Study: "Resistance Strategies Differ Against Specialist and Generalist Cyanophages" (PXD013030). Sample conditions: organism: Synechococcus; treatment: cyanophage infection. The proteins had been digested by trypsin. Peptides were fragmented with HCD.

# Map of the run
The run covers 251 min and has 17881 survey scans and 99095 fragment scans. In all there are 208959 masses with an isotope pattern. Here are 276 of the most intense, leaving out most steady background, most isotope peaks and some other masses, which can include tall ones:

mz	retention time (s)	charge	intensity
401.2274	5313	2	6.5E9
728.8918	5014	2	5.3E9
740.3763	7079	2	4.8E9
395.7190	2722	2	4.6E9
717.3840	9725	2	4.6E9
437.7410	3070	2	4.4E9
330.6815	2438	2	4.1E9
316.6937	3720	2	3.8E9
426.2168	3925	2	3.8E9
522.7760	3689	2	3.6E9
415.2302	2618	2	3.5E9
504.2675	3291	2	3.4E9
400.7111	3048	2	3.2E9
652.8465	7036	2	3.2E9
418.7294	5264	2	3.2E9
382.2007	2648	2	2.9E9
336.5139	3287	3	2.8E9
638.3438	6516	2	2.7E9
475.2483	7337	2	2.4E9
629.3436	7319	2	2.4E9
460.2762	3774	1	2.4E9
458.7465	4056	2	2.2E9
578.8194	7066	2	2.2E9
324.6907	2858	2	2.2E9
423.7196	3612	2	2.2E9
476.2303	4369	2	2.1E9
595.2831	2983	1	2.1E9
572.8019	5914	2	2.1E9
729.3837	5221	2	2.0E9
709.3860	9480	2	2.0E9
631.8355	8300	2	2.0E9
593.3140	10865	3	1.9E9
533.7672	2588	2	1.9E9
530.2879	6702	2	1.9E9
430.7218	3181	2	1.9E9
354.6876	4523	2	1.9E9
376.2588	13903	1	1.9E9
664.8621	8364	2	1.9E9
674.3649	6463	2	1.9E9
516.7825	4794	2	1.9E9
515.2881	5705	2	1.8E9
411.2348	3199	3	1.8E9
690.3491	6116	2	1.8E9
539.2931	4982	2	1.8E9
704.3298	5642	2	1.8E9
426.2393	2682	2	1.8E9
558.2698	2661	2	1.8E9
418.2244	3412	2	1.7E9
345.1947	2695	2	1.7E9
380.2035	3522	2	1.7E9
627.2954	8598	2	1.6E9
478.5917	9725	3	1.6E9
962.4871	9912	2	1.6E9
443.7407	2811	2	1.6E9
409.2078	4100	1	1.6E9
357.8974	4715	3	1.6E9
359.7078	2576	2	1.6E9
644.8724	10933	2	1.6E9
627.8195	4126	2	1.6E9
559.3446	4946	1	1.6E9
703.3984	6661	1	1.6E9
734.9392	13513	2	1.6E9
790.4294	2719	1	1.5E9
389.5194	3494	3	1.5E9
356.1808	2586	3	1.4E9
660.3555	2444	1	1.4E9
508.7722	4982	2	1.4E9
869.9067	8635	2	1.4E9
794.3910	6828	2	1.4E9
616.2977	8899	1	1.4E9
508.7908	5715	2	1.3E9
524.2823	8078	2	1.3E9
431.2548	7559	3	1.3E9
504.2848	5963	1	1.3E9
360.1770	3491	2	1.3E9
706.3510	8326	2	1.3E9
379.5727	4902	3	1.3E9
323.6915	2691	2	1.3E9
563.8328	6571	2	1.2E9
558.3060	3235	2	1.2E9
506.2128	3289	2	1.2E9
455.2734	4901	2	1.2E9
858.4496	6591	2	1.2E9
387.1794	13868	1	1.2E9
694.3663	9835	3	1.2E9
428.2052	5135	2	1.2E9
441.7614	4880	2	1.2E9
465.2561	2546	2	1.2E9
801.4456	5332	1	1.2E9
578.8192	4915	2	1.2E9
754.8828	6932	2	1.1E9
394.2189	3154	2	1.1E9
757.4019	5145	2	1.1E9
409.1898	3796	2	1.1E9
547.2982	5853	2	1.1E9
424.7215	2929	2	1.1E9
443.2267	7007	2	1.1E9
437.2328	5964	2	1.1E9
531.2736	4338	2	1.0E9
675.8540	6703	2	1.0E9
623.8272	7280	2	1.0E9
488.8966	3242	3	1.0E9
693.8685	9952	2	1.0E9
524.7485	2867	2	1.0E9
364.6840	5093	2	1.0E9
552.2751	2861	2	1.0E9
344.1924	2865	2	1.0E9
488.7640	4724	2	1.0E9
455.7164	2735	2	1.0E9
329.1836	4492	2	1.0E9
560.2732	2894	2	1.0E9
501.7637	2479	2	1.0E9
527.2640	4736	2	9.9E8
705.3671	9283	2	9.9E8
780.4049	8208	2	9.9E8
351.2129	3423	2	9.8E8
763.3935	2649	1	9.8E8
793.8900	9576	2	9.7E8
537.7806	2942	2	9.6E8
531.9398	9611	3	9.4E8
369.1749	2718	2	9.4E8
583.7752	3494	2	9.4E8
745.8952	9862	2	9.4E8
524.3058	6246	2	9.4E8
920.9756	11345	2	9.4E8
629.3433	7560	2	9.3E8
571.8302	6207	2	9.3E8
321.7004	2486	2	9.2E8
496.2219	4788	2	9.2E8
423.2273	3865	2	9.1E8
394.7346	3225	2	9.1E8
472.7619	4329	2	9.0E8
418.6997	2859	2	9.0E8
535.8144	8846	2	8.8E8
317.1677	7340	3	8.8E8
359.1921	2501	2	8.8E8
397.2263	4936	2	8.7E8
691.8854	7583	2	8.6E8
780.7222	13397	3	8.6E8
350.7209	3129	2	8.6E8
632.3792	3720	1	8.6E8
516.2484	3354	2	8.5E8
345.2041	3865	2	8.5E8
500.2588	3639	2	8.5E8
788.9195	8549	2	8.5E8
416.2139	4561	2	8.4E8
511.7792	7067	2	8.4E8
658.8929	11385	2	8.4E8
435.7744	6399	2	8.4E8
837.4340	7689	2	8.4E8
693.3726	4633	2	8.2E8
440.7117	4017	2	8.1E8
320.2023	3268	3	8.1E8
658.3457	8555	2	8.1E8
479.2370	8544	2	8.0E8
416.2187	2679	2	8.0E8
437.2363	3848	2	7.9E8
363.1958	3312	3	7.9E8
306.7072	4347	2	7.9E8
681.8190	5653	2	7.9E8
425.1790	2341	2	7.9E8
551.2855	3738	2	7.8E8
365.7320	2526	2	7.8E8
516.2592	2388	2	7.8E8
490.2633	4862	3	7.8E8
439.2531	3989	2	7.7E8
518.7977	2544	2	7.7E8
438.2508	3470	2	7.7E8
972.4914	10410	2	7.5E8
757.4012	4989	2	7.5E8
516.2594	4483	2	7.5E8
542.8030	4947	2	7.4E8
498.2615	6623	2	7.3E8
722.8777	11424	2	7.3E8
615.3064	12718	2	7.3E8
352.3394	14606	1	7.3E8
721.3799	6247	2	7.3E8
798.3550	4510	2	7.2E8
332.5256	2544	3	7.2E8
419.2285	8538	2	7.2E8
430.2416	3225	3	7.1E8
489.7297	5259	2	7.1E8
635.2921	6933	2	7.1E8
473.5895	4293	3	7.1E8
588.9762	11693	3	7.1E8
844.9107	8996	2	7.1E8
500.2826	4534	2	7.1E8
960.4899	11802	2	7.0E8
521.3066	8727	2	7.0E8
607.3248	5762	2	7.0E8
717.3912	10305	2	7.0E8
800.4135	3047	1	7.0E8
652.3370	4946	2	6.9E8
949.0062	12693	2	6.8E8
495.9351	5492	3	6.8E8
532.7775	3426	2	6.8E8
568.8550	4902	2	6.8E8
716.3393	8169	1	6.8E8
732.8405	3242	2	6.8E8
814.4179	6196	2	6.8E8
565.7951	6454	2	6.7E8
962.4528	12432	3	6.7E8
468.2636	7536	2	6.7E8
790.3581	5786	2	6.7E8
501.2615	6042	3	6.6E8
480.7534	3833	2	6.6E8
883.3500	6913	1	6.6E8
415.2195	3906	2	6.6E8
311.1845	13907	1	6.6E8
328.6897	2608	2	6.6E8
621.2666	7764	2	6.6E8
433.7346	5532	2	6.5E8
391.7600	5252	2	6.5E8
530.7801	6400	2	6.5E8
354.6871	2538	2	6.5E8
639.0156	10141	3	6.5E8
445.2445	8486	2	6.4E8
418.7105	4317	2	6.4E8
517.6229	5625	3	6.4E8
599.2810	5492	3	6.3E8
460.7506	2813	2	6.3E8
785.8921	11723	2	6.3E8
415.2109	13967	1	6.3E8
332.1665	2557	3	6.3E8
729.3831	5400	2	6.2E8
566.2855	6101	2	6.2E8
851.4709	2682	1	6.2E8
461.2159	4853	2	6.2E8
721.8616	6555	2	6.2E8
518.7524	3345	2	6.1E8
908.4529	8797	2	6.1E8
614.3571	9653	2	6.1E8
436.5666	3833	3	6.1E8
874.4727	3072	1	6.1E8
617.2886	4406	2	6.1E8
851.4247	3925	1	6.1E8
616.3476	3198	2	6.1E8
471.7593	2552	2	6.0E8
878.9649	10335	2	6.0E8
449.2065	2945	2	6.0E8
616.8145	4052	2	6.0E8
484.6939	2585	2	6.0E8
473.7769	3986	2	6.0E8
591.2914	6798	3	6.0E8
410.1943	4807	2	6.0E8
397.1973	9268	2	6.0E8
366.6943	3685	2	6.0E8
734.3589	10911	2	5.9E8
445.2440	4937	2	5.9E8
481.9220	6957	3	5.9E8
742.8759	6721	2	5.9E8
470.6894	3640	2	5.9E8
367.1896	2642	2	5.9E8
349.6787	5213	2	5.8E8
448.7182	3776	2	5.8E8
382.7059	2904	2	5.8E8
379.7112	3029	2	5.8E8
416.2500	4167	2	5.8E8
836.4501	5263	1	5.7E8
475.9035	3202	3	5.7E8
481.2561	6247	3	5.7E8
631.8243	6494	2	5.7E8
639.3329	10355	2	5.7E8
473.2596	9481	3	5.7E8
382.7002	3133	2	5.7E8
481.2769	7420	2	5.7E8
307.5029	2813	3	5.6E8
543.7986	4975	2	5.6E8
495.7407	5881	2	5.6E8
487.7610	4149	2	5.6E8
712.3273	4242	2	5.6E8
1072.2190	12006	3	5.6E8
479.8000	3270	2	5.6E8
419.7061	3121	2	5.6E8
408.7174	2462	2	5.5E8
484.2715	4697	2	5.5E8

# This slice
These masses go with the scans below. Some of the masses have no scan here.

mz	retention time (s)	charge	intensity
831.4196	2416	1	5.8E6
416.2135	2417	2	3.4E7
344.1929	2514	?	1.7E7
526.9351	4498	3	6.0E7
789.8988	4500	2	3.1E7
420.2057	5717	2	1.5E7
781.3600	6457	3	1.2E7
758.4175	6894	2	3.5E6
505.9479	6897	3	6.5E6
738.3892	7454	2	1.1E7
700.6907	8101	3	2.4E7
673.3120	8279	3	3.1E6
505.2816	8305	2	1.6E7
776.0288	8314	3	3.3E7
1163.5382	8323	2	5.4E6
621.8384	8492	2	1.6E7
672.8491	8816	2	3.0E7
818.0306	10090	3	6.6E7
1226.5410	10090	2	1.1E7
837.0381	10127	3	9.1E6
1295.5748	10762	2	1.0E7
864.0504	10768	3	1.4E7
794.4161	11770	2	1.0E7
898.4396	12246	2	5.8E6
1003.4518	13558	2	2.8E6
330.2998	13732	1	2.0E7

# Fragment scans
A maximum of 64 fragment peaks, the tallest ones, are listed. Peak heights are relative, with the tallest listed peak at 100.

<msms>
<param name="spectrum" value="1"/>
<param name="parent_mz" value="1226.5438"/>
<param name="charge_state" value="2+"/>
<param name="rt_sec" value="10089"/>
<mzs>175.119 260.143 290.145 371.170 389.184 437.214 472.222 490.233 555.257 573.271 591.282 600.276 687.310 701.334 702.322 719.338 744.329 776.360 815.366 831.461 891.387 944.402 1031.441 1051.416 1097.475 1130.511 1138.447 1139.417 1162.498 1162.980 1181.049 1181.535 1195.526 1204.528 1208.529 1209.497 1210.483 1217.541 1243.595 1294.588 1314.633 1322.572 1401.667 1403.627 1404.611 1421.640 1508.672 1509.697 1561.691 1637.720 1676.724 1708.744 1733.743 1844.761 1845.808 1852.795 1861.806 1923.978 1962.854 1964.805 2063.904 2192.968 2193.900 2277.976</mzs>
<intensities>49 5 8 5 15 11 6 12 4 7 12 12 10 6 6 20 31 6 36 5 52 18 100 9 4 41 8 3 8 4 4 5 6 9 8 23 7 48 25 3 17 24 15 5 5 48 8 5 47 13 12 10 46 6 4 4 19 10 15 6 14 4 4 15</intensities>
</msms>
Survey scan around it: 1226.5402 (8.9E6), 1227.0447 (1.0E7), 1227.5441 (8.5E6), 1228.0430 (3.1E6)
Ions assigned: 1031.44: y9, 891.39: b8, 175.12: y1, 1421.64: b13, 1217.54: p-18^2+, 1561.69: y14, 1733.74: y16, 1130.51: y10, 815.37: y7, 744.33: y6, 1243.60: y11, 1322.57: b12, 1209.50: b11, 719.34: b6, 1861.81: y17, 944.40: y8, 1314.63: y12, 2277.98: b21, 1401.67: y13, 389.18: b3, 1962.85: y18, 2063.90: y19, 1637.72: b15, 591.28: b5, 600.28: y4, 490.23: b4, 1676.72: y15, 437.21: y3, 687.31: y5, 1708.74: b16, 1051.42: b9, 1138.45: b10, 290.15: y2, 1162.50: y21^2+, 1508.67: b14, 573.27: b5-18, 1844.76: y17-17, 776.36: b7, 702.32: b6-17, 701.33: y13^2+, 472.22: b4-18, 1403.63: b13-18, 371.17: b3-18, 1404.61: b13-17, 260.14: b2, 2192.97: y20, 1852.80: b18
Peptide: KMETTQGDC[+57.0215]SALVSEAGSYFDR
Confidence in the match: 99%

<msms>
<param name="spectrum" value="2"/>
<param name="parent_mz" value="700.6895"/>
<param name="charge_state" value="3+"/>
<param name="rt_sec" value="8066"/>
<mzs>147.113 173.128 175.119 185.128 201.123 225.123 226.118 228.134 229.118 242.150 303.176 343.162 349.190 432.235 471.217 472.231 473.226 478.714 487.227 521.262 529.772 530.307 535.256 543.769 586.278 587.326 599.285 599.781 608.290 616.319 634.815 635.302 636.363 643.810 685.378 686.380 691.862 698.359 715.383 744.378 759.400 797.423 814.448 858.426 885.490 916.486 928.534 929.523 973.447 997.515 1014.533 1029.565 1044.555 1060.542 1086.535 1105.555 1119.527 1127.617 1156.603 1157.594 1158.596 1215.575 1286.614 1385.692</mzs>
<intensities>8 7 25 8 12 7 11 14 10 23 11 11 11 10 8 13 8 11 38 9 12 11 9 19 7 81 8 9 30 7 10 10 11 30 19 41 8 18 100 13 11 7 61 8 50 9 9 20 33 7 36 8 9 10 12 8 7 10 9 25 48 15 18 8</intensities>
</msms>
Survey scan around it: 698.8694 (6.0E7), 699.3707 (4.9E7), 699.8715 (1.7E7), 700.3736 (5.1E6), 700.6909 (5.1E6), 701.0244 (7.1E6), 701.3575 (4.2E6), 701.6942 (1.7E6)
Ions assigned: 715.38: y6, 587.33: y5, 814.45: y7, 885.49: y8, 487.23: b9^2+, 1014.53: y9, 973.45: b9, 643.81: b12^2+, 608.29: b11^2+, 175.12: y1, 242.15: int(IQ), 543.77: b10^2+, 1286.61: b12, 698.36: y6-17, 1215.58: b11, 228.13: int(VQ), 744.38: b7, 1086.54: b10, 201.12: int(DL-28), 530.31: y4, 478.71: b9-17^2+, 343.16: int(NDL), 303.18: y2, 1127.62: y10, 635.30: b12-17^2+, 229.12: int(DL), 432.24: b4, 535.26: b10-17^2+, 599.78: b11-17^2+, 471.22: int(QNDL), 1385.69: b13, 858.43: b8, 997.52: y9-17, 797.42: y7-17, 616.32: b6
Peptide: AGRFPSQNDLEAVQGNIQR
Confidence in the match: 99%

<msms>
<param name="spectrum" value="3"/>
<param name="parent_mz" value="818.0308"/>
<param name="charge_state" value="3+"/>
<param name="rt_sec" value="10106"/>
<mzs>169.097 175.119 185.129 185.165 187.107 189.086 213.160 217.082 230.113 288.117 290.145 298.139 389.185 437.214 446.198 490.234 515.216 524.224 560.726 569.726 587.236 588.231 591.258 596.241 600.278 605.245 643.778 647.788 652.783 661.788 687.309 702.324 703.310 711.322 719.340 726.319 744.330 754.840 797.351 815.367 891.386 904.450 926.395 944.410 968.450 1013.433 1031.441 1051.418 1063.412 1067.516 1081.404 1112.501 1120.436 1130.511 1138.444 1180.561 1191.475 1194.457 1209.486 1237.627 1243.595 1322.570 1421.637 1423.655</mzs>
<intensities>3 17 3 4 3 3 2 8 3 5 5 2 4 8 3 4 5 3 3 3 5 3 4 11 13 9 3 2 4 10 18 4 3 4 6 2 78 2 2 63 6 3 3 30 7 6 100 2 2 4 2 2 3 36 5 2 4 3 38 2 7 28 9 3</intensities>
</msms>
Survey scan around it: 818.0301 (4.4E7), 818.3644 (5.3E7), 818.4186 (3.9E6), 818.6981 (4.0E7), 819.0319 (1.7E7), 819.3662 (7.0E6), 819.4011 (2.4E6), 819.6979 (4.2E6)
Same neutral mass as scan 1, in a different charge state and at about the same time. Shared peaks include scan 1's y4, y5, y6, y7, y8, y9, y10 and y11.
Ions assigned: 1031.44: y9, 744.33: y6, 815.37: y7, 1209.49: b11, 1130.51: y10, 944.41: y8, 1322.57: b12, 687.31: y5, 175.12: y1, 600.28: y4, 596.24: b11-18^2+, 661.79: b12^2+, 605.25: b11^2+, 1421.64: b13, 437.21: y3, 217.08: int(SE), 1243.60: y11, 1013.43: y9-18, 719.34: b6, 891.39: b8, 288.12: int(SEA), 290.15: y2, 1138.44: b10, 652.78: b12-18^2+, 711.32: b13^2+, 389.19: b3, 185.17: int(LV-28), 1191.48: b11-18, 490.23: b4, 187.11: int(VS), 569.73: b10^2+, 560.73: b10-18^2+, 446.20: b8^2+, 926.40: y8-18, 1120.44: b10-18, 230.11: int(TQ), 189.09: int(SE-28), 185.13: int(AL), 169.10: int(VS-18), 213.16: int(LV), 797.35: y7-18, 1051.42: b9, 726.32: y6-18, 754.84: b14^2+, 1112.50: y10-18
Peptide: KMETTQGDC[+57.0215]SALVSEAGSYFDR
Confidence in the match: 99%

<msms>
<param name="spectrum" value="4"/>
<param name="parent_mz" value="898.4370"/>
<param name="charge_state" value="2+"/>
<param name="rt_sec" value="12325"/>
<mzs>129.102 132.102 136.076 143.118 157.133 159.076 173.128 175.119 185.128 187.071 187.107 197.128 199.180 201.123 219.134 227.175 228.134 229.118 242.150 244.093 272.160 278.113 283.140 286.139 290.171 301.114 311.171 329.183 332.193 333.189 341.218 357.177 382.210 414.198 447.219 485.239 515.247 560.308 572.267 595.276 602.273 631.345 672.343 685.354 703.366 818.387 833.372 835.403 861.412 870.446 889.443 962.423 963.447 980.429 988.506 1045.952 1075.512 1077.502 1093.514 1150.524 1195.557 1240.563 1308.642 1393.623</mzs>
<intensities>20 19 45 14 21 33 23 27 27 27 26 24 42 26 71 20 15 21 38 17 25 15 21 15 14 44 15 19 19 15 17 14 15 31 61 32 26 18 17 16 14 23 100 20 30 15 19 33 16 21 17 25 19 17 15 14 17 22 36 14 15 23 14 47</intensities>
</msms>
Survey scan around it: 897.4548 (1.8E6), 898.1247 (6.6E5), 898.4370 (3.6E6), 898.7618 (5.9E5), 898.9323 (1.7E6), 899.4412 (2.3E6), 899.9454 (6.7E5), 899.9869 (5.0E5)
Ions assigned: no assignments
Peptide: no reliable match

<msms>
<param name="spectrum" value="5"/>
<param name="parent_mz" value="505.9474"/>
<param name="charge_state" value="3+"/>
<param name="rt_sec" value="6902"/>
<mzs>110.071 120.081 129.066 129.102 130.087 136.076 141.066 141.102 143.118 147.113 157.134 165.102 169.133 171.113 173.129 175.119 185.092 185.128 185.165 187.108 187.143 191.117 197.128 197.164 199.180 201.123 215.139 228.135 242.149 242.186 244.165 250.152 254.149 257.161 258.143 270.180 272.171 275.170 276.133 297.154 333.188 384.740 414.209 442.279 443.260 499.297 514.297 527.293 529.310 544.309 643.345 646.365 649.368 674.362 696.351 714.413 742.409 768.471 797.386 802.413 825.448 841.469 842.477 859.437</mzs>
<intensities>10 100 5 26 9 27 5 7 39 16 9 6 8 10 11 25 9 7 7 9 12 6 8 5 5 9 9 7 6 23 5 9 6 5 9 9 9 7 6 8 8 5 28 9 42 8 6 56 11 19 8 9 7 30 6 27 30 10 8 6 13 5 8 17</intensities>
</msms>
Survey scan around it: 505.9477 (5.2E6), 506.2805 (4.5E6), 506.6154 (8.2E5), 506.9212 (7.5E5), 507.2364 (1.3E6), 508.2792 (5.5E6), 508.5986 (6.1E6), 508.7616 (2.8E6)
Ions assigned: 120.08: imm. F, 527.29: b4, 443.26: y4, 143.12: int(GL-28), 674.36: b5, 414.21: b3, 714.41: y7, 129.10: y1-18, 544.31: y5, 859.44: b7, 147.11: y1, 825.45: y8-17, 187.14: int(LT-28), 171.11: int(GL), 130.09: y1-17, 215.14: int(LT), 258.14: y2-17, 646.37: a5, 197.13: int(LT-18), 499.30: a4, 842.48: y8, 297.15: int(PAQ), 275.17: y2, 276.13: int(FQ), 802.41: b6, 257.16: y2-18
Peptide: RQEIFQGLTPAQK
Confidence in the match: 99%

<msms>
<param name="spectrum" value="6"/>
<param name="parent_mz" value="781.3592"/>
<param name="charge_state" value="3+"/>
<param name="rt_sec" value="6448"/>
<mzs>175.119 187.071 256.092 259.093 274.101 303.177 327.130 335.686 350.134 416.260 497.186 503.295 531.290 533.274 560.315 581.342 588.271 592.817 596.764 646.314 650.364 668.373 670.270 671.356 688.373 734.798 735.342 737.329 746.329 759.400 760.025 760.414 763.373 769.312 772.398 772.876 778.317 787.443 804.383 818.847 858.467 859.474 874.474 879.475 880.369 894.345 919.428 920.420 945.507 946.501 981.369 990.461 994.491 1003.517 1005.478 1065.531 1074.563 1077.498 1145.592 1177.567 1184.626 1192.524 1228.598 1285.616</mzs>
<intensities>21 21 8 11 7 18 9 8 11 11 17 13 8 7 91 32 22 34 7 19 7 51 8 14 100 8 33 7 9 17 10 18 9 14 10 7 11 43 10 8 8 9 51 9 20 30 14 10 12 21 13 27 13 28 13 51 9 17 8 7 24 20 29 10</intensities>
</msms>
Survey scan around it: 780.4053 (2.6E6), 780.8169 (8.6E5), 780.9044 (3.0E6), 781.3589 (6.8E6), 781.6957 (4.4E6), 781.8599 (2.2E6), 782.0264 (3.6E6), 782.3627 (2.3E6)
Ions assigned: 688.37: y6, 560.32: y5, 874.47: y8, 787.44: y7, 735.34: b7, 1003.52: y9, 990.46: b10, 588.27: b6, 187.07: b2, 175.12: y1, 1192.52: b12, 303.18: y2, 1077.50: b11, 769.31: b15-18^2+, 919.43: b9, 503.30: y4, 416.26: y3, 778.32: b15^2+, 760.03: p-64^3+, 327.13: b4-18, 818.85: b16-18^2+, 734.80: b14^2+, 335.69: y6-18^2+, 256.09: b3-18, 596.76: b12^2+, 274.10: b3
Peptide: ADSASRFPSASDM[+15.9949]ESVQGSIQR
Confidence in the match: 99%

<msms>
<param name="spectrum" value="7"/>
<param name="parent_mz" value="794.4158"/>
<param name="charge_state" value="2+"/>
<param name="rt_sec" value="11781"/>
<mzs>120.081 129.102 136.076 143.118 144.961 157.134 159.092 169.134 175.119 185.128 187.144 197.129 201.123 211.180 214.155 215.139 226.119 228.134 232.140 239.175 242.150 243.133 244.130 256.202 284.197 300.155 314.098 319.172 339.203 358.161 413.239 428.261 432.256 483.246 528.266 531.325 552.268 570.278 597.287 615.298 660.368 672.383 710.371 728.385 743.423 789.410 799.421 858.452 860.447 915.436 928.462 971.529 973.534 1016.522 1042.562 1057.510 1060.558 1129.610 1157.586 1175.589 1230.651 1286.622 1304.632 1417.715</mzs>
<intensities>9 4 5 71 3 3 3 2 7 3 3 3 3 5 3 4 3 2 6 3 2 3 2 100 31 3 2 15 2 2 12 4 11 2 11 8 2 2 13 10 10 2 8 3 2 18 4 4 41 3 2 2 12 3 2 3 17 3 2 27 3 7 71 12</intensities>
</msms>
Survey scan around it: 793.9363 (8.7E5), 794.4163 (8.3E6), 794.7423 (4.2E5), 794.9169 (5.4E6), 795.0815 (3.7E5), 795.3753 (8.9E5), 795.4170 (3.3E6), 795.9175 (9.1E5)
Ions assigned: 256.20: a2, 1304.63: y12, 143.12: a1, 860.45: y8, 284.20: b2, 1175.59: y11, 789.41: y7, 1060.56: y10, 319.17: y3, 597.29: b5-18, 1417.72: y13, 973.53: y9, 413.24: b3, 528.27: b4, 432.26: y4, 660.37: y6, 615.30: b5, 531.33: y5, 710.37: b6-18, 175.12: y1, 1286.62: y12-18, 232.14: y2, 799.42: b7, 215.14: int(LE-28), 1057.51: b9, 728.39: b6, 201.12: int(SL), 157.13: int(LA-28), 185.13: int(LA), 243.13: int(LE), 1157.59: y11-18, 1042.56: y10-18, 928.46: b8, 358.16: int(LED)
Peptide: [+57.0215]-LLEDSLAEEVLSGR
Confidence in the match: 80%

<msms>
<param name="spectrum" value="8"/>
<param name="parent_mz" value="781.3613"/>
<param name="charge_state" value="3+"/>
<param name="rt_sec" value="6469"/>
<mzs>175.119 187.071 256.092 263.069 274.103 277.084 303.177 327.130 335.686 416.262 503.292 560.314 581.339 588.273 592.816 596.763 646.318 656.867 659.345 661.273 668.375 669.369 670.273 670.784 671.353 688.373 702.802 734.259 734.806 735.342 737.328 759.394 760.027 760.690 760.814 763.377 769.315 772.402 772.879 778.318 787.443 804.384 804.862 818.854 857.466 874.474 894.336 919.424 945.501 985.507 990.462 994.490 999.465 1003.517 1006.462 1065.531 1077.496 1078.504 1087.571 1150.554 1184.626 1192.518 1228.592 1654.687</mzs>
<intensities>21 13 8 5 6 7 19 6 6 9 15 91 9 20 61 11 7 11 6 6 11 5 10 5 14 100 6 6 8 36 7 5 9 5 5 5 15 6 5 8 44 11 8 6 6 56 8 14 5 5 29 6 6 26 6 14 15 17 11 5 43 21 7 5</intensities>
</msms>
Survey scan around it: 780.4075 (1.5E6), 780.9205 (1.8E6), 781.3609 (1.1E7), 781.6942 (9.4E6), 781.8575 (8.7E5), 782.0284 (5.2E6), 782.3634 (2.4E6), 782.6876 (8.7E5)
Same precursor as scan 6 and at about the same time. Shared peaks include scan 6's y2, y3, y4, y5, y6, y7, y8 and y9.
Ions assigned: 688.37: y6, 560.31: y5, 874.47: y8, 787.44: y7, 735.34: b7, 990.46: b10, 1003.52: y9, 175.12: y1, 1192.52: b12, 588.27: b6, 303.18: y2, 1078.50: y20^2+, 1077.50: b11, 769.32: b15-18^2+, 503.29: y4, 919.42: b9, 671.35: y6-17, 187.07: b2, 596.76: b12^2+, 416.26: y3, 760.03: p-64^3+, 778.32: b15^2+, 734.81: b14^2+, 256.09: b3-18, 277.08: int(M[+15.9949]E), 818.85: b16-18^2+, 327.13: b4-18, 661.27: b13-18^2+, 999.47: y18^2+, 335.69: y6-18^2+, 274.10: b3, 1654.69: b16, 263.07: int(DM[+15.9949]), 1150.55: y10, 985.51: y9-18
Peptide: ADSASRFPSASDM[+15.9949]ESVQGSIQR
Confidence in the match: 99%

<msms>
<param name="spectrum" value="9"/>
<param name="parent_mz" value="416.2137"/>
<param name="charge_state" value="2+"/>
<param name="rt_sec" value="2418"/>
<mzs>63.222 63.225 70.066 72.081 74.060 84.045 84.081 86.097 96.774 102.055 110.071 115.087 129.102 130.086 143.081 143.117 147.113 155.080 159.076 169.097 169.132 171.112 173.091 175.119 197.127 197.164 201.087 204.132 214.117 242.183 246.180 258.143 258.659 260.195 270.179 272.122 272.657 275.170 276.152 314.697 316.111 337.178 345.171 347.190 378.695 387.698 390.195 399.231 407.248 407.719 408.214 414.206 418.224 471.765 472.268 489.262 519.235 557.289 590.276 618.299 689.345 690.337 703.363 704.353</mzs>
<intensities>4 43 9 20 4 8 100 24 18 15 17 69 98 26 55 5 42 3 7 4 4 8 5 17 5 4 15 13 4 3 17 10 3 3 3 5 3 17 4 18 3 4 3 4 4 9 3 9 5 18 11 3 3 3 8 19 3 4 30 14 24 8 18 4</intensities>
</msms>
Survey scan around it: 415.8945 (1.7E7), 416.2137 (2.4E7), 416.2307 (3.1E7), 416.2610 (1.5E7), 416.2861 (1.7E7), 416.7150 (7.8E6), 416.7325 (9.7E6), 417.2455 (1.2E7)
Ions assigned: 84.08: imm. K-17, 129.10: y1-18, 115.09: a2, 143.08: b2, 147.11: y1, 130.09: y1-17, 689.35: y7, 489.26: y5, 102.06: imm. E, 618.30: y6, 258.14: y2-18, 84.05: imm. E-18, 272.12: int(AAE), 347.19: y3, 214.12: b3, 276.15: y2, 418.22: y4, 414.21: b5, 345.17: y7^2+
Peptide: AAAEAAAEK
Confidence in the match: 99%
Probably mixed in: KLAEDAGK/2 at m/z 416.23, with 204.13: y2, 242.18: b2, 275.17: y3, 390.20: y4, 519.24: y5, 557.29: b5, 590.28: y6

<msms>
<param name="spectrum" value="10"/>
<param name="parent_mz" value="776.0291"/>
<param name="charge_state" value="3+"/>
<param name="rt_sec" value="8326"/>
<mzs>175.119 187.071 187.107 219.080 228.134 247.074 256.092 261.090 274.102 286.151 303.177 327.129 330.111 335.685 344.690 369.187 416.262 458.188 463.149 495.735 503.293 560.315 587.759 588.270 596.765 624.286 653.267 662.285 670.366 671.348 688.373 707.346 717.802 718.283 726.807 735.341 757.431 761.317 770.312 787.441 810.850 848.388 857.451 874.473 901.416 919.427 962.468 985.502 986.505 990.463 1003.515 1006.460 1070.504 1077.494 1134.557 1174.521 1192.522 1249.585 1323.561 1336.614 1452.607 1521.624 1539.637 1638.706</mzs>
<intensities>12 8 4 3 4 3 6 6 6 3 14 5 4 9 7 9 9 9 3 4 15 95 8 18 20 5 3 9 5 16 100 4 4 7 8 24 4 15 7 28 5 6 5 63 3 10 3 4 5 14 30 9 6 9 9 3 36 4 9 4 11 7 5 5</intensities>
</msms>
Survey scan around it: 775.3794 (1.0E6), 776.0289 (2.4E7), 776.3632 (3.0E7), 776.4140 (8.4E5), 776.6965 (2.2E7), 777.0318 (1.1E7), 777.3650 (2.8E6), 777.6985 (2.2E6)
Compared with scan 6, the neutral mass is about 15.99 Da lighter. The peaks in common include scan 6's y2, y3, y4, y5, y6, y7, y8 and y9. Shifted by that mass, divided by the ion's charge: scan 6's b14^2+ to 726.81.
Ions assigned: 688.37: y6, 560.32: y5, 874.47: y8, 1192.52: b12, 1003.52: y9, 787.44: y7, 735.34: b7, 596.77: b12^2+, 588.27: b6, 671.35: y6-17, 761.32: b15-18^2+, 503.29: y4, 990.46: b10, 303.18: y2, 175.12: y1, 1452.61: b14, 919.43: b9, 1323.56: b13, 1077.49: b11, 335.69: y6-18^2+, 1134.56: y10, 458.19: int(PSASD), 662.29: b13^2+, 416.26: y3, 187.07: b2, 726.81: b14^2+, 587.76: b12-18^2+, 1521.62: b15-18, 344.69: y6^2+, 1070.50: y20^2+, 274.10: b3, 261.09: int(ME), 256.09: b3-18, 670.37: y6-18, 1638.71: b16, 857.45: y8-17, 986.51: y9-18 isotope, 810.85: b16-18^2+, 1539.64: b15, 327.13: b4-18, 985.50: y9-18, 707.35: a7, 1249.59: y11, 228.13: int(VQ), 187.11: int(SV), 495.74: b10^2+, 1336.61: y12, 717.80: b14-18^2+, 247.07: int(DM), 219.08: int(DM-28), 286.15: y2-17, 962.47: a10, 1174.52: b12-18, 901.42: b9-18, 463.15: int(SDME)
Peptide: ADSASRFPSASDMESVQGSIQR
Confidence in the match: 99%

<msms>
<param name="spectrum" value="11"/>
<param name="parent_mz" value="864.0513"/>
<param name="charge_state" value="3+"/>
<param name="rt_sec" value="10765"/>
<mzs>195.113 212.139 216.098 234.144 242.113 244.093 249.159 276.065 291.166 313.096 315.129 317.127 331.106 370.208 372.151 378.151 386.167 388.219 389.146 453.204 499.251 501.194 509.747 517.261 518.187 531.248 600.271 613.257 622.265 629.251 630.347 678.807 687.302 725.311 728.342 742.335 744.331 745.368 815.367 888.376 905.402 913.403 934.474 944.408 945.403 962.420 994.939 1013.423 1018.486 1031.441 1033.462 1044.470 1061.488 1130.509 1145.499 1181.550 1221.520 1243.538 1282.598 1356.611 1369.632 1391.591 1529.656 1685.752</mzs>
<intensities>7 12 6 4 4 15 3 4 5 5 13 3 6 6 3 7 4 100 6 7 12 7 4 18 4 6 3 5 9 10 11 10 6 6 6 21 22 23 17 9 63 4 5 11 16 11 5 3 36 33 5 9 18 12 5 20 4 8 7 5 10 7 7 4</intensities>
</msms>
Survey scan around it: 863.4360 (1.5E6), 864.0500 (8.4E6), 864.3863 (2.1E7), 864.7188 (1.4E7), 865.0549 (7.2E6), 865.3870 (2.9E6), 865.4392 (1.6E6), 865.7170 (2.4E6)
Ions assigned: 388.22: y4, 905.40: b8, 1018.49: y9, 745.37: y7, 742.34: b7, 1181.55: y10, 1061.49: b10, 517.26: y5, 945.40: b9-17, 244.09: b2, 315.13: b3, 499.25: y5-18, 962.42: b9, 630.35: y6, 944.41: b9-18, 629.25: b6, 1369.63: y12, 1044.47: b10-17, 888.38: b8-17, 1282.60: y11, 1529.66: y13, 453.20: y8^2+, 1391.59: b13-18, 501.19: b5, 725.31: b7-17, 370.21: y4-18, 389.15: int(LC[+57.0215]D), 216.10: a2, 728.34: y7-17, 291.17: y3, 518.19: int(C[+57.0215]DIE), 276.07: int(C[+57.0215]D), 234.14: y2, 509.75: y9^2+, 242.11: int(PGS), 1221.52: b11, 386.17: int(AGEQ), 1685.75: b15, 317.13: int(GVC[+57.0215]), 372.15: b4
Peptide: NEAGEQIYGVC[+57.0215]STYLC[+57.0215]DIEPGSK
Confidence in the match: 99%

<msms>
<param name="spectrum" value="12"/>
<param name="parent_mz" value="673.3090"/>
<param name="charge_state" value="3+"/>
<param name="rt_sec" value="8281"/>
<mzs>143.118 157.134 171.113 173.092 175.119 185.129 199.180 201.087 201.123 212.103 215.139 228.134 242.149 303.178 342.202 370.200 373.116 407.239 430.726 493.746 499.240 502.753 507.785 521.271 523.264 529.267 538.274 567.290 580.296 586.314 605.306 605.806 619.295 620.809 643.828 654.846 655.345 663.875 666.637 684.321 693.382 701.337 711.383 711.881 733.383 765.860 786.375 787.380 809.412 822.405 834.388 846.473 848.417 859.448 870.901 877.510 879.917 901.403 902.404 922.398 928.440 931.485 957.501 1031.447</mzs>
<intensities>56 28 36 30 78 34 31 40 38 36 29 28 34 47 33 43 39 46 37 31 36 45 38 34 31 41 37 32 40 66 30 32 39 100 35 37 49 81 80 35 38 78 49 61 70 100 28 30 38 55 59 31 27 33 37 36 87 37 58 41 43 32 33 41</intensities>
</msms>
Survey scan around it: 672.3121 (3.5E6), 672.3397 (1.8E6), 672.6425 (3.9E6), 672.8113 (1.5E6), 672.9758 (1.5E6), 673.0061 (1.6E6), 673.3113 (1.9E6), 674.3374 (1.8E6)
Ions assigned: 765.86: y14^2+, 879.92: y16^2+, 666.64: p-18^3+, 175.12: y1, 701.34: y13^2+, 586.31: y11^2+, 822.41: y15^2+, 303.18: y3, 928.44: y17^2+, 619.30: y17^3+, 373.12: b3, 643.83: y12^2+
Peptide: C[+57.0215]PDLEDDGVRQLEADGAR picked at isotope +2
Confidence in the match: 99%

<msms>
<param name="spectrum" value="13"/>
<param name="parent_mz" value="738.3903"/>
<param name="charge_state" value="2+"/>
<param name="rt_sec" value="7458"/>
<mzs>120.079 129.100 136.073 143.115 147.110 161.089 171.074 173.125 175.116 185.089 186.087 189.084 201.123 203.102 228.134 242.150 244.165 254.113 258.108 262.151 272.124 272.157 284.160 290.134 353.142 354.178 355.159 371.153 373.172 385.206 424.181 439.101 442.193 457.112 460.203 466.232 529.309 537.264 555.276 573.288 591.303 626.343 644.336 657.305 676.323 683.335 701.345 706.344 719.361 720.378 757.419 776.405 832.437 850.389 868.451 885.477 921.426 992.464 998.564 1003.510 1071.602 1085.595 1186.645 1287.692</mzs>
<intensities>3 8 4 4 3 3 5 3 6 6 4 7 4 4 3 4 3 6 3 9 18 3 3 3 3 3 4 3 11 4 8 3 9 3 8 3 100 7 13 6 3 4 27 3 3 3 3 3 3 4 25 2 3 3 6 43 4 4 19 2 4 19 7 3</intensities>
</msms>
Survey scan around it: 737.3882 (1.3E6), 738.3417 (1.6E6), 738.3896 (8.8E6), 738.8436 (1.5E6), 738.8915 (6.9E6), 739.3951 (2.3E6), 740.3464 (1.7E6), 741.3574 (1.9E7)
Ions assigned: 529.31: y5, 885.48: y8, 644.34: y6, 757.42: y7, 998.56: y9, 1085.60: y10, 272.12: b3-18, 373.17: b4-18, 262.15: y2, 460.20: b5-18, 189.08: b2, 1186.65: y11, 573.29: b6-18, 175.12: y1, 868.45: y8-17, 171.07: b2-18, 203.10: int(TT), 201.12: int(SL), 242.15: int(LQ), 591.30: b6, 832.44: b8, 1287.69: y12, 719.36: b7, 701.35: b7-18, 290.13: b3
Peptide: STTTSLQIDPGISR
Confidence in the match: 99%

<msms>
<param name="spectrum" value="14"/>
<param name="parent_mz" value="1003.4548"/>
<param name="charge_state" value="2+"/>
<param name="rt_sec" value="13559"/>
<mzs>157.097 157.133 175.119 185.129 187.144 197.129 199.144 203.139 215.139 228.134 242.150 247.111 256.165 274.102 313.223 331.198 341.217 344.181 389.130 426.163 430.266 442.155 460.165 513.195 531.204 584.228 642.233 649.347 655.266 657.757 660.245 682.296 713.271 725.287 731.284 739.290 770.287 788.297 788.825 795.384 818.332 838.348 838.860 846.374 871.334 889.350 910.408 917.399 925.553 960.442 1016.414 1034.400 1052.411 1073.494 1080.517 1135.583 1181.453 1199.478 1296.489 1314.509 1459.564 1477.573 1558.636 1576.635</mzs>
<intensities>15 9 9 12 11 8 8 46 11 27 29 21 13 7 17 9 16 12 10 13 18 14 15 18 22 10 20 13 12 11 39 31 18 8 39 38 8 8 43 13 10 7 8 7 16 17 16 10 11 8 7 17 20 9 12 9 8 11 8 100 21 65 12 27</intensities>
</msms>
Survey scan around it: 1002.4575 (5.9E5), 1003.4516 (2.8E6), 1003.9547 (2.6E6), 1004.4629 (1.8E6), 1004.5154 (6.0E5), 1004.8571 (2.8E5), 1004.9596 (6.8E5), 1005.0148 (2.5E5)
Ions assigned: 1314.51: b13, 1477.57: b14, 203.14: y2, 731.28: b8, 660.25: b7, 242.15: int(GAL), 228.13: int(VGA), 1576.64: b15, 531.20: b6, 1459.56: b14-18, 1052.41: b11, 642.23: b7-18, 513.20: b6-18, 430.27: y5, 713.27: b8-18, 889.35: b10, 1034.40: b11-18, 341.22: int(VGAL), 871.33: b10-18, 157.10: int(VG), 460.17: b5, 442.16: b5-18, 426.16: int(YFD), 256.17: y3-18, 1558.64: b15-18, 185.13: y2-18, 1199.48: b12, 389.13: b4, 331.20: y4, 788.30: b9, 1296.49: b13-18, 770.29: b9-18, 199.14: int(VV), 274.10: b3
Peptide: TGDDAAEAGTYFDYVVGALA
Confidence in the match: 99%

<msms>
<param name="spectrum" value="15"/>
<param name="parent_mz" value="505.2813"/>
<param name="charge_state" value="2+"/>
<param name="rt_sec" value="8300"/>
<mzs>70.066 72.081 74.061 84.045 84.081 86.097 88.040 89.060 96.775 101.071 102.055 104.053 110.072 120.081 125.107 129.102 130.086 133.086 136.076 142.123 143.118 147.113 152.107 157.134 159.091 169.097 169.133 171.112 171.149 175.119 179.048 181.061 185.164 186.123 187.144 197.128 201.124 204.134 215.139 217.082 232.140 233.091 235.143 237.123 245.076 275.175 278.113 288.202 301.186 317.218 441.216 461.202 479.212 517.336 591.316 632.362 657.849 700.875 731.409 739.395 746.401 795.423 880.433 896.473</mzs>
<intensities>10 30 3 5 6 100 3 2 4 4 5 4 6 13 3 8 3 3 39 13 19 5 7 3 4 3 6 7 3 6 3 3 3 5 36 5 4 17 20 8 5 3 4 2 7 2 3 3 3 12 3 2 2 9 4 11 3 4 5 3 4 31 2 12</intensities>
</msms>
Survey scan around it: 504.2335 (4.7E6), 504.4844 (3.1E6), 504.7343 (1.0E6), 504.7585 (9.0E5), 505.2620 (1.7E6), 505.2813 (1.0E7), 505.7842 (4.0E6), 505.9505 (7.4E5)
Ions assigned: 86.10: imm. L/I, 136.08: imm. Y, 187.14: a2, 795.42: y7, 215.14: b2, 143.12: int(LG-28), 204.13: y2, 896.47: y8, 317.22: y3, 632.36: y6, 517.34: y5, 129.10: y1-18, 171.11: int(LG), 84.08: imm. K-17, 147.11: y1, 186.12: y2-18, 197.13: b2-18, 201.12: int(SI), 74.06: imm. T, 130.09: y1-17, 88.04: imm. D, 479.21: int(YDSI)
Peptide: LTYDSILGK
Confidence in the match: 99%

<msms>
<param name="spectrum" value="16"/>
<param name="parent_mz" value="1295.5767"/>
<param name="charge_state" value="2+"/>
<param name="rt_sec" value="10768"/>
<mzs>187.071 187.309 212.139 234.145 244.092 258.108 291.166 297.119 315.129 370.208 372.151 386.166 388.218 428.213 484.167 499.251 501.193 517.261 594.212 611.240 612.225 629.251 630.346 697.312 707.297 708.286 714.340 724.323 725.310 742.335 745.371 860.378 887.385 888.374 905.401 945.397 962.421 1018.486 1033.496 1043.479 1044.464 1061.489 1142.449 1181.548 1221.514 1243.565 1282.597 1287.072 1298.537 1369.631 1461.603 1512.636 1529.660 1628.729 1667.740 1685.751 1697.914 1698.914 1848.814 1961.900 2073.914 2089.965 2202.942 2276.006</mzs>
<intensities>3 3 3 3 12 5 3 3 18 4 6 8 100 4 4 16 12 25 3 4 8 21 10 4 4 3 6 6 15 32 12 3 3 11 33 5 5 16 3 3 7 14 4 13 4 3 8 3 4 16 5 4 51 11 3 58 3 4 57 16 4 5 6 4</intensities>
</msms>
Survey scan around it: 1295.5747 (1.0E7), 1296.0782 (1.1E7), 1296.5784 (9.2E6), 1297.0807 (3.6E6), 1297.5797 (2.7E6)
Same neutral mass as scan 11, at another charge and at about the same time. Recurring here: scan 11's y5, y6, y7, y9, y10, y11, y12 and y13.
Ions assigned: 388.22: y4, 1685.75: b15, 1848.81: y16, 1529.66: y13, 905.40: b8, 742.34: b7, 517.26: y5, 629.25: b6, 315.13: b3, 1369.63: y12, 1018.49: y9, 1961.90: y17, 499.25: y5-18, 725.31: b7-17, 1061.49: b10, 1181.55: y10, 501.19: b5, 244.09: b2, 745.37: y7, 888.37: b8-17, 1628.73: y14, 630.35: y6, 1282.60: y11, 612.23: b6-17, 386.17: int(AGEQ), 1044.46: b10-17, 372.15: b4, 714.34: a7, 724.32: b7-18, 2202.94: b19, 962.42: b9, 2089.97: y18, 258.11: int(EQ), 945.40: b9-17, 370.21: y4-18, 611.24: b6-18, 428.21: int(GEQI), 1512.64: y13-17, 484.17: b5-17, 1221.51: b11, 2276.01: y20, 291.17: y3, 887.39: b8-18, 1043.48: b10-18, 1667.74: b15-18, 1033.50: a10, 234.15: y2, 1287.07: p-17^2+, 297.12: b3-18, 187.07: int(GE)
Peptide: NEAGEQIYGVC[+57.0215]STYLC[+57.0215]DIEPGSK
Confidence in the match: 99%

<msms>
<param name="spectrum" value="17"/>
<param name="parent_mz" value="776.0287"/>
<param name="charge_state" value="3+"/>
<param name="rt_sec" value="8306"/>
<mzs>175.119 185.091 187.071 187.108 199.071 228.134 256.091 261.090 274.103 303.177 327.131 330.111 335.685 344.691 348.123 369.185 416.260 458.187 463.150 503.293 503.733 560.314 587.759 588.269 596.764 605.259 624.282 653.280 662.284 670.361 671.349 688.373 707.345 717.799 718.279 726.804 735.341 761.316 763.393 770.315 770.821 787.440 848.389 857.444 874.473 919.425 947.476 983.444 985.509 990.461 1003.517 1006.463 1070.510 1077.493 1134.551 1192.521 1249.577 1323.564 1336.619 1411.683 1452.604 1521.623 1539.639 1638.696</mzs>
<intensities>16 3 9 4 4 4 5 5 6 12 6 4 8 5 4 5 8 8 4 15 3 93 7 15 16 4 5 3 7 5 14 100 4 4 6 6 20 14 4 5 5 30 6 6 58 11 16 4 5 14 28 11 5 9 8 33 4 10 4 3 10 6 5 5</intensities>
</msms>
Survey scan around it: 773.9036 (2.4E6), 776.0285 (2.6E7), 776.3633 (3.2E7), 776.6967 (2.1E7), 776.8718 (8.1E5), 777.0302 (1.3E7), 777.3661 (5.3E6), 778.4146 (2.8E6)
The same precursor as scan 10 and at about the same time. Shared peaks include scan 10's y6^2+, y7, y8, y9, y10, y11, y12 and y20^2+.
Ions assigned: 688.37: y6, 560.31: y5, 874.47: y8, 1192.52: b12, 787.44: y7, 1003.52: y9, 735.34: b7, 175.12: y1, 596.76: b12^2+, 588.27: b6, 503.29: y4, 761.32: b15-18^2+, 671.35: y6-17, 990.46: b10, 303.18: y2, 919.43: b9, 1452.60: b14, 1323.56: b13, 1077.49: b11, 187.07: b2, 416.26: y3, 335.69: y6-18^2+, 1134.55: y10, 458.19: int(PSASD), 662.28: b13^2+, 587.76: b12-18^2+, 857.44: y8-17, 726.80: b14^2+, 274.10: b3, 327.13: b4-18, 1521.62: b15-18, 1638.70: b16, 261.09: int(ME), 770.82: b15^2+ isotope, 985.51: y9-18, 1070.51: y20^2+, 670.36: y6-18, 256.09: b3-18, 344.69: y6^2+, 770.32: b15^2+, 1539.64: b15, 228.13: int(VQ), 187.11: int(SV), 330.11: int(MES-18), 717.80: b14-18^2+, 1249.58: y11, 1336.62: y12, 348.12: int(MES), 707.35: a7, 463.15: int(SDME), 653.28: b13-18^2+, 185.09: int(PS)
Peptide: ADSASRFPSASDMESVQGSIQR
Confidence in the match: 99%

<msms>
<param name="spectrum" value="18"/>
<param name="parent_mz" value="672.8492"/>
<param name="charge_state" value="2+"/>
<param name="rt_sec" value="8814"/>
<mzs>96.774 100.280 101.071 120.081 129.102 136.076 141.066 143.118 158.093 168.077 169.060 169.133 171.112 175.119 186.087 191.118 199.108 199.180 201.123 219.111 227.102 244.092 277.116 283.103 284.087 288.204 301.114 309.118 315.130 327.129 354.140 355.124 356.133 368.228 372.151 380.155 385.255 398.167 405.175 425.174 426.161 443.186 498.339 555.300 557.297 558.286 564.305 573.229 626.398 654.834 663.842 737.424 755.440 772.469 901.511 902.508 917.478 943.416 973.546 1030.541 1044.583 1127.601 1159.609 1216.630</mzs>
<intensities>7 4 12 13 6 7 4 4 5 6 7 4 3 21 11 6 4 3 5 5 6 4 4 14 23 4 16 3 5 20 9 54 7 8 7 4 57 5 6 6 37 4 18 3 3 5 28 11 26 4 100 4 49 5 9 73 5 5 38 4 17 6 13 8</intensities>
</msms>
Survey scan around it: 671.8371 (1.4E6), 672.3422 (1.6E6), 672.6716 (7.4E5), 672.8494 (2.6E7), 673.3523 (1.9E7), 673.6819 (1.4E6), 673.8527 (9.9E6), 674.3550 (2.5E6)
Ions assigned: 663.84: p-18^2+, 902.51: y7, 385.26: y3, 355.12: b4-17, 755.44: y6, 973.55: y8, 426.16: b5-17, 626.40: y5, 284.09: b3-17, 175.12: y1, 498.34: y4, 1044.58: y9, 301.11: b3, 283.10: b3-18, 1159.61: y10, 120.08: imm. F, 101.07: a1, 186.09: b2, 573.23: b6-17, 354.14: b4-18, 1216.63: y11, 368.23: y3-17, 372.15: b4, 169.06: b2-17, 168.08: b2-18, 425.17: b5-18, 191.12: int(AF-28), 405.18: int(FEQ), 219.11: int(AF), 943.42: b9-17, 158.09: a2, 315.13: int(GDAA), 244.09: int(GDA), 288.20: y2, 277.12: int(FE), 443.19: b5, 737.42: y6-18
Peptide: QGDAAFEQLPIR
Confidence in the match: 99%

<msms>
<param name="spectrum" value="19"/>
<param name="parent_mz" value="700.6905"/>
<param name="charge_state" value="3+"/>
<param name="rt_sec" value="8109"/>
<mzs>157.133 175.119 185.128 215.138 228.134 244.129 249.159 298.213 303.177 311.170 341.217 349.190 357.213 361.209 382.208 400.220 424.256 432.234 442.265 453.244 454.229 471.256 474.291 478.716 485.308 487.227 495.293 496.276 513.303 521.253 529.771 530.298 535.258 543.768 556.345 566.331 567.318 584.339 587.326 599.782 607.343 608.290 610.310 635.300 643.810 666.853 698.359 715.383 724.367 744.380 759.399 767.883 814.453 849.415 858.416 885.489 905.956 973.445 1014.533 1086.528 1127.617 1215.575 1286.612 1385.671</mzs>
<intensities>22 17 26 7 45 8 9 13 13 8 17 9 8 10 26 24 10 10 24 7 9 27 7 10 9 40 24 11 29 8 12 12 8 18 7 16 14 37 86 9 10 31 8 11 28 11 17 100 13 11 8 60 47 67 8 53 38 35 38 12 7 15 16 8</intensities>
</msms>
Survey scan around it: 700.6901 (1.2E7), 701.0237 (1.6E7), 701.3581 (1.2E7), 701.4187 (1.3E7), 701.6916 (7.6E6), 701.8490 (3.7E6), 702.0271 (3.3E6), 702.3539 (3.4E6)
The same precursor as scan 2. The peaks in common include that scan's y2, y4, y5, y6, y7, y8, y9 and y10.
Ions assigned: 715.38: y6, 587.33: y5, 885.49: y8, 814.45: y7, 228.13: int(VQ), 487.23: b9^2+, 1014.53: y9, 973.45: b9, 608.29: b11^2+, 643.81: b12^2+, 543.77: b10^2+, 698.36: y6-17, 175.12: y1, 1286.61: b12, 1215.58: b11, 303.18: y2, 530.30: y4, 1086.53: b10, 635.30: b12-17^2+, 744.38: b7, 432.23: b4, 478.72: b9-17^2+, 599.78: b11-17^2+, 1385.67: b13, 858.42: b8, 535.26: b10-17^2+, 1127.62: y10
Peptide: AGRFPSQNDLEAVQGNIQR
Confidence in the match: 99%

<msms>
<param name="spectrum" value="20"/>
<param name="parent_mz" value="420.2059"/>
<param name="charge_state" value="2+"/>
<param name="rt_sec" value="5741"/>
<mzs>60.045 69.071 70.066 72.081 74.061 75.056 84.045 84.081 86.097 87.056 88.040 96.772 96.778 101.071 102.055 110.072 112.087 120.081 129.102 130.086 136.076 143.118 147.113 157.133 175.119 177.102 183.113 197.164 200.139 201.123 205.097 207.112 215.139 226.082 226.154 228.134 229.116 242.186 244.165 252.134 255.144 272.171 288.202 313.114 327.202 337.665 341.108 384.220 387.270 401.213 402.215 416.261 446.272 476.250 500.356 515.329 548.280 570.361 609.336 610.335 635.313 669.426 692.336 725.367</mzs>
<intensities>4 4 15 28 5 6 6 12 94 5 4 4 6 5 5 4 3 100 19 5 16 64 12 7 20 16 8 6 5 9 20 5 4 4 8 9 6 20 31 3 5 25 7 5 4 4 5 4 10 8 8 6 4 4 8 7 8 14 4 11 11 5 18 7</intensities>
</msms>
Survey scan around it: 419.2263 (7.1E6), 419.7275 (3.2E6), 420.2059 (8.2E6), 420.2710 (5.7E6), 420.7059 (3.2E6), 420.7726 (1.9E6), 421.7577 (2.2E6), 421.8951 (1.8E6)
Ions assigned: 120.08: imm. F, 272.17: y2, 175.12: y1, 205.10: b2, 692.34: y6, 177.10: a2, 70.07: imm. P, 635.31: y5, 548.28: y4, 401.21: y3, 84.05: imm. E-18, 255.14: y2-17, 102.06: imm. E, 337.67: y6-18^2+, 60.05: imm. S, 112.09: imm. R-17
Peptide: FGSFEPR
Confidence in the match: 99%

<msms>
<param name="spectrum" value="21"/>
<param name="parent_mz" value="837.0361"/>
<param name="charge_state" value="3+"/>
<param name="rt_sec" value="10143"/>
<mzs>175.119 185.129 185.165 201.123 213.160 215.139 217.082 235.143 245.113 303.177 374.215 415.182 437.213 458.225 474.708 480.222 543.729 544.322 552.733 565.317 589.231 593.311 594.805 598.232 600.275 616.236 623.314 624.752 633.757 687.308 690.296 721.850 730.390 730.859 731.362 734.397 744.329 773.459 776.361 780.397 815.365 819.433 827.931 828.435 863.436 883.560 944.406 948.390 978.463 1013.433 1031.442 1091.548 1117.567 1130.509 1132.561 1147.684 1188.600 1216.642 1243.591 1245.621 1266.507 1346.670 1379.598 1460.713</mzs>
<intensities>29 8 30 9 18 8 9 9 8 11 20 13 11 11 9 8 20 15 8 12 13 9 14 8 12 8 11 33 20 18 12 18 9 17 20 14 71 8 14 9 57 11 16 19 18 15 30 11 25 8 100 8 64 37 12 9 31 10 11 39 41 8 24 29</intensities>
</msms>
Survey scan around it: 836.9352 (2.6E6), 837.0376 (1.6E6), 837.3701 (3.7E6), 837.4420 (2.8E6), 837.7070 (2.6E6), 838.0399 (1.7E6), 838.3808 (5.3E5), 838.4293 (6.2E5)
Ions assigned: 1031.44: y9, 744.33: y6, 815.37: y7, 1266.51: b11, 1130.51: y10, 624.75: b11-18^2+, 185.17: int(LV-28), 944.41: y8, 175.12: y1, 1379.60: b12, 633.76: b11^2+, 687.31: y5, 213.16: int(LV), 776.36: b6, 589.23: b10-18^2+, 690.30: b12^2+, 600.28: y4, 1243.59: y11, 437.21: y3, 217.08: int(SE), 474.71: b8^2+, 598.23: b10^2+, 185.13: int(AL), 1013.43: y9-18
Peptide: [+57.0215]-KMETTQGDC[+57.0215]SALVSEAGSYFDR
Confidence in the match: 30%
Not ruled out: K[+57.0215]METTQGDC[+57.0215]SALVSEAGSYFDR 25%; KM[+57.0215]ETTQGDC[+57.0215]SALVSEAGSYFDR 10%; KME[+57.0215]TTQGDC[+57.0215]SALVSEAGSYFDR 5%
The peaks do not settle the modification site.

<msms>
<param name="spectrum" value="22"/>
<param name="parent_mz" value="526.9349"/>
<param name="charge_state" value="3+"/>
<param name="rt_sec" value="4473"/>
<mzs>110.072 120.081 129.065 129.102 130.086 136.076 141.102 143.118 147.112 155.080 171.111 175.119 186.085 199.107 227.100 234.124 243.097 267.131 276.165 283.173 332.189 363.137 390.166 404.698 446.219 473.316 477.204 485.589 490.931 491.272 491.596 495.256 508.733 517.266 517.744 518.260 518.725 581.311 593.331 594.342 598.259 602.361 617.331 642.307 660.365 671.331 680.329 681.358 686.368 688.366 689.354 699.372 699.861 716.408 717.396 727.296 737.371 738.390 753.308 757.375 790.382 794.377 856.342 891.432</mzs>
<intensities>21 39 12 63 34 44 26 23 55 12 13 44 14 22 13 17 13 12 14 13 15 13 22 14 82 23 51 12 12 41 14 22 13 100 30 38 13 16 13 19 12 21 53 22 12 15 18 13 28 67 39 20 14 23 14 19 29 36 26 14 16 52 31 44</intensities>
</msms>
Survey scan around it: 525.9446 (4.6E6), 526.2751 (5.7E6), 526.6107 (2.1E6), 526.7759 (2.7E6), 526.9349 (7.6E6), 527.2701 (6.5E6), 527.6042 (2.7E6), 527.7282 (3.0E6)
Ions assigned: 446.22: y9^2+, 688.37: b6, 129.10: y1-18, 147.11: y1, 617.33: b5, 794.38: y8, 891.43: y9, 136.08: imm. Y, 518.26: b4, 130.09: y1-17, 495.26: y4, 390.17: int(PEY), 680.33: y6, 332.19: y3
Peptide: KPEYVAPGGNAYGQK
Confidence in the match: 99%

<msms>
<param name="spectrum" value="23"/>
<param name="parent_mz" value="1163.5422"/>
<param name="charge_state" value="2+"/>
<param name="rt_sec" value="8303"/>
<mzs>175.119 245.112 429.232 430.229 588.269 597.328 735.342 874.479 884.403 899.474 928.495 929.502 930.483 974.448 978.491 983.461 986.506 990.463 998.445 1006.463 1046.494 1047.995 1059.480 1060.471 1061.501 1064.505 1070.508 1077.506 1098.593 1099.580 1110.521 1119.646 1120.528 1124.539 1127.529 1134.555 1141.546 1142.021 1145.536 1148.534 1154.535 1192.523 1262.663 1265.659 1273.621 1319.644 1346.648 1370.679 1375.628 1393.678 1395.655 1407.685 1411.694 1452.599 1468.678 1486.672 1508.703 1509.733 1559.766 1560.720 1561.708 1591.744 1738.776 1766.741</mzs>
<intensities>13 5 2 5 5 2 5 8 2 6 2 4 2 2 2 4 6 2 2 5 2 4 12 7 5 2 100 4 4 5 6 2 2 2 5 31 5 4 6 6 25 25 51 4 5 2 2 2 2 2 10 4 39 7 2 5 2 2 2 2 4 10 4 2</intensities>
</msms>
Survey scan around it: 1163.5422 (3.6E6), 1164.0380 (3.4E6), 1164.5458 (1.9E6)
Same neutral mass as scan 10, in a different charge state and at about the same time. Recurring here: that scan's b10, b11, b12, b14, y1, y8, y10 and y20^2+.
Ions assigned: 1070.51: y20^2+, 1134.56: y10, 1192.52: b12, 1154.54: p-18^2+, 175.12: y1, 1059.48: b11-18, 1591.74: y15, 874.48: y8, 1060.47: b11-17, 1452.60: b14, 986.51: y9-17, 735.34: b7, 1061.50: y20-18^2+, 588.27: b6, 1738.78: y16, 1077.51: b11, 990.46: b10, 1766.74: b17
Peptide: ADSASRFPSASDMESVQGSIQR
Confidence in the match: 90%

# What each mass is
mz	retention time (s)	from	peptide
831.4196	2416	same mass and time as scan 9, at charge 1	AAAEAAAEK
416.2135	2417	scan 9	AAAEAAAEK
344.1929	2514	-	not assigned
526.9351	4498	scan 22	KPEYVAPGGNAYGQK
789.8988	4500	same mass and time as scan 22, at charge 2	KPEYVAPGGNAYGQK
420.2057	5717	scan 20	FGSFEPR
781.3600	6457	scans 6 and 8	ADSASRFPSASDM[+15.9949]ESVQGSIQR
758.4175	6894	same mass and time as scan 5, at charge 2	RQEIFQGLTPAQK
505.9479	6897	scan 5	RQEIFQGLTPAQK
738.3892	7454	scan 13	STTTSLQIDPGISR
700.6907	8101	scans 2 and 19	AGRFPSQNDLEAVQGNIQR
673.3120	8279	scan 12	C[+57.0215]PDLEDDGVRQLEADGAR picked at isotope +2
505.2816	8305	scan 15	LTYDSILGK
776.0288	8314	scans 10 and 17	ADSASRFPSASDMESVQGSIQR
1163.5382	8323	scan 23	ADSASRFPSASDMESVQGSIQR
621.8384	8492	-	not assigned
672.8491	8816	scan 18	QGDAAFEQLPIR
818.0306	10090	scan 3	KMETTQGDC[+57.0215]SALVSEAGSYFDR
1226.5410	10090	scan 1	KMETTQGDC[+57.0215]SALVSEAGSYFDR
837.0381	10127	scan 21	[+57.0215]-KMETTQGDC[+57.0215]SALVSEAGSYFDR (only a guess)
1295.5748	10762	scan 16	NEAGEQIYGVC[+57.0215]STYLC[+57.0215]DIEPGSK
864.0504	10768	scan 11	NEAGEQIYGVC[+57.0215]STYLC[+57.0215]DIEPGSK
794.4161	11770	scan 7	[+57.0215]-LLEDSLAEEVLSGR (uncertain)
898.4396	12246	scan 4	not assigned
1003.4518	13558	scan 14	TGDDAAEAGTYFDYVVGALA
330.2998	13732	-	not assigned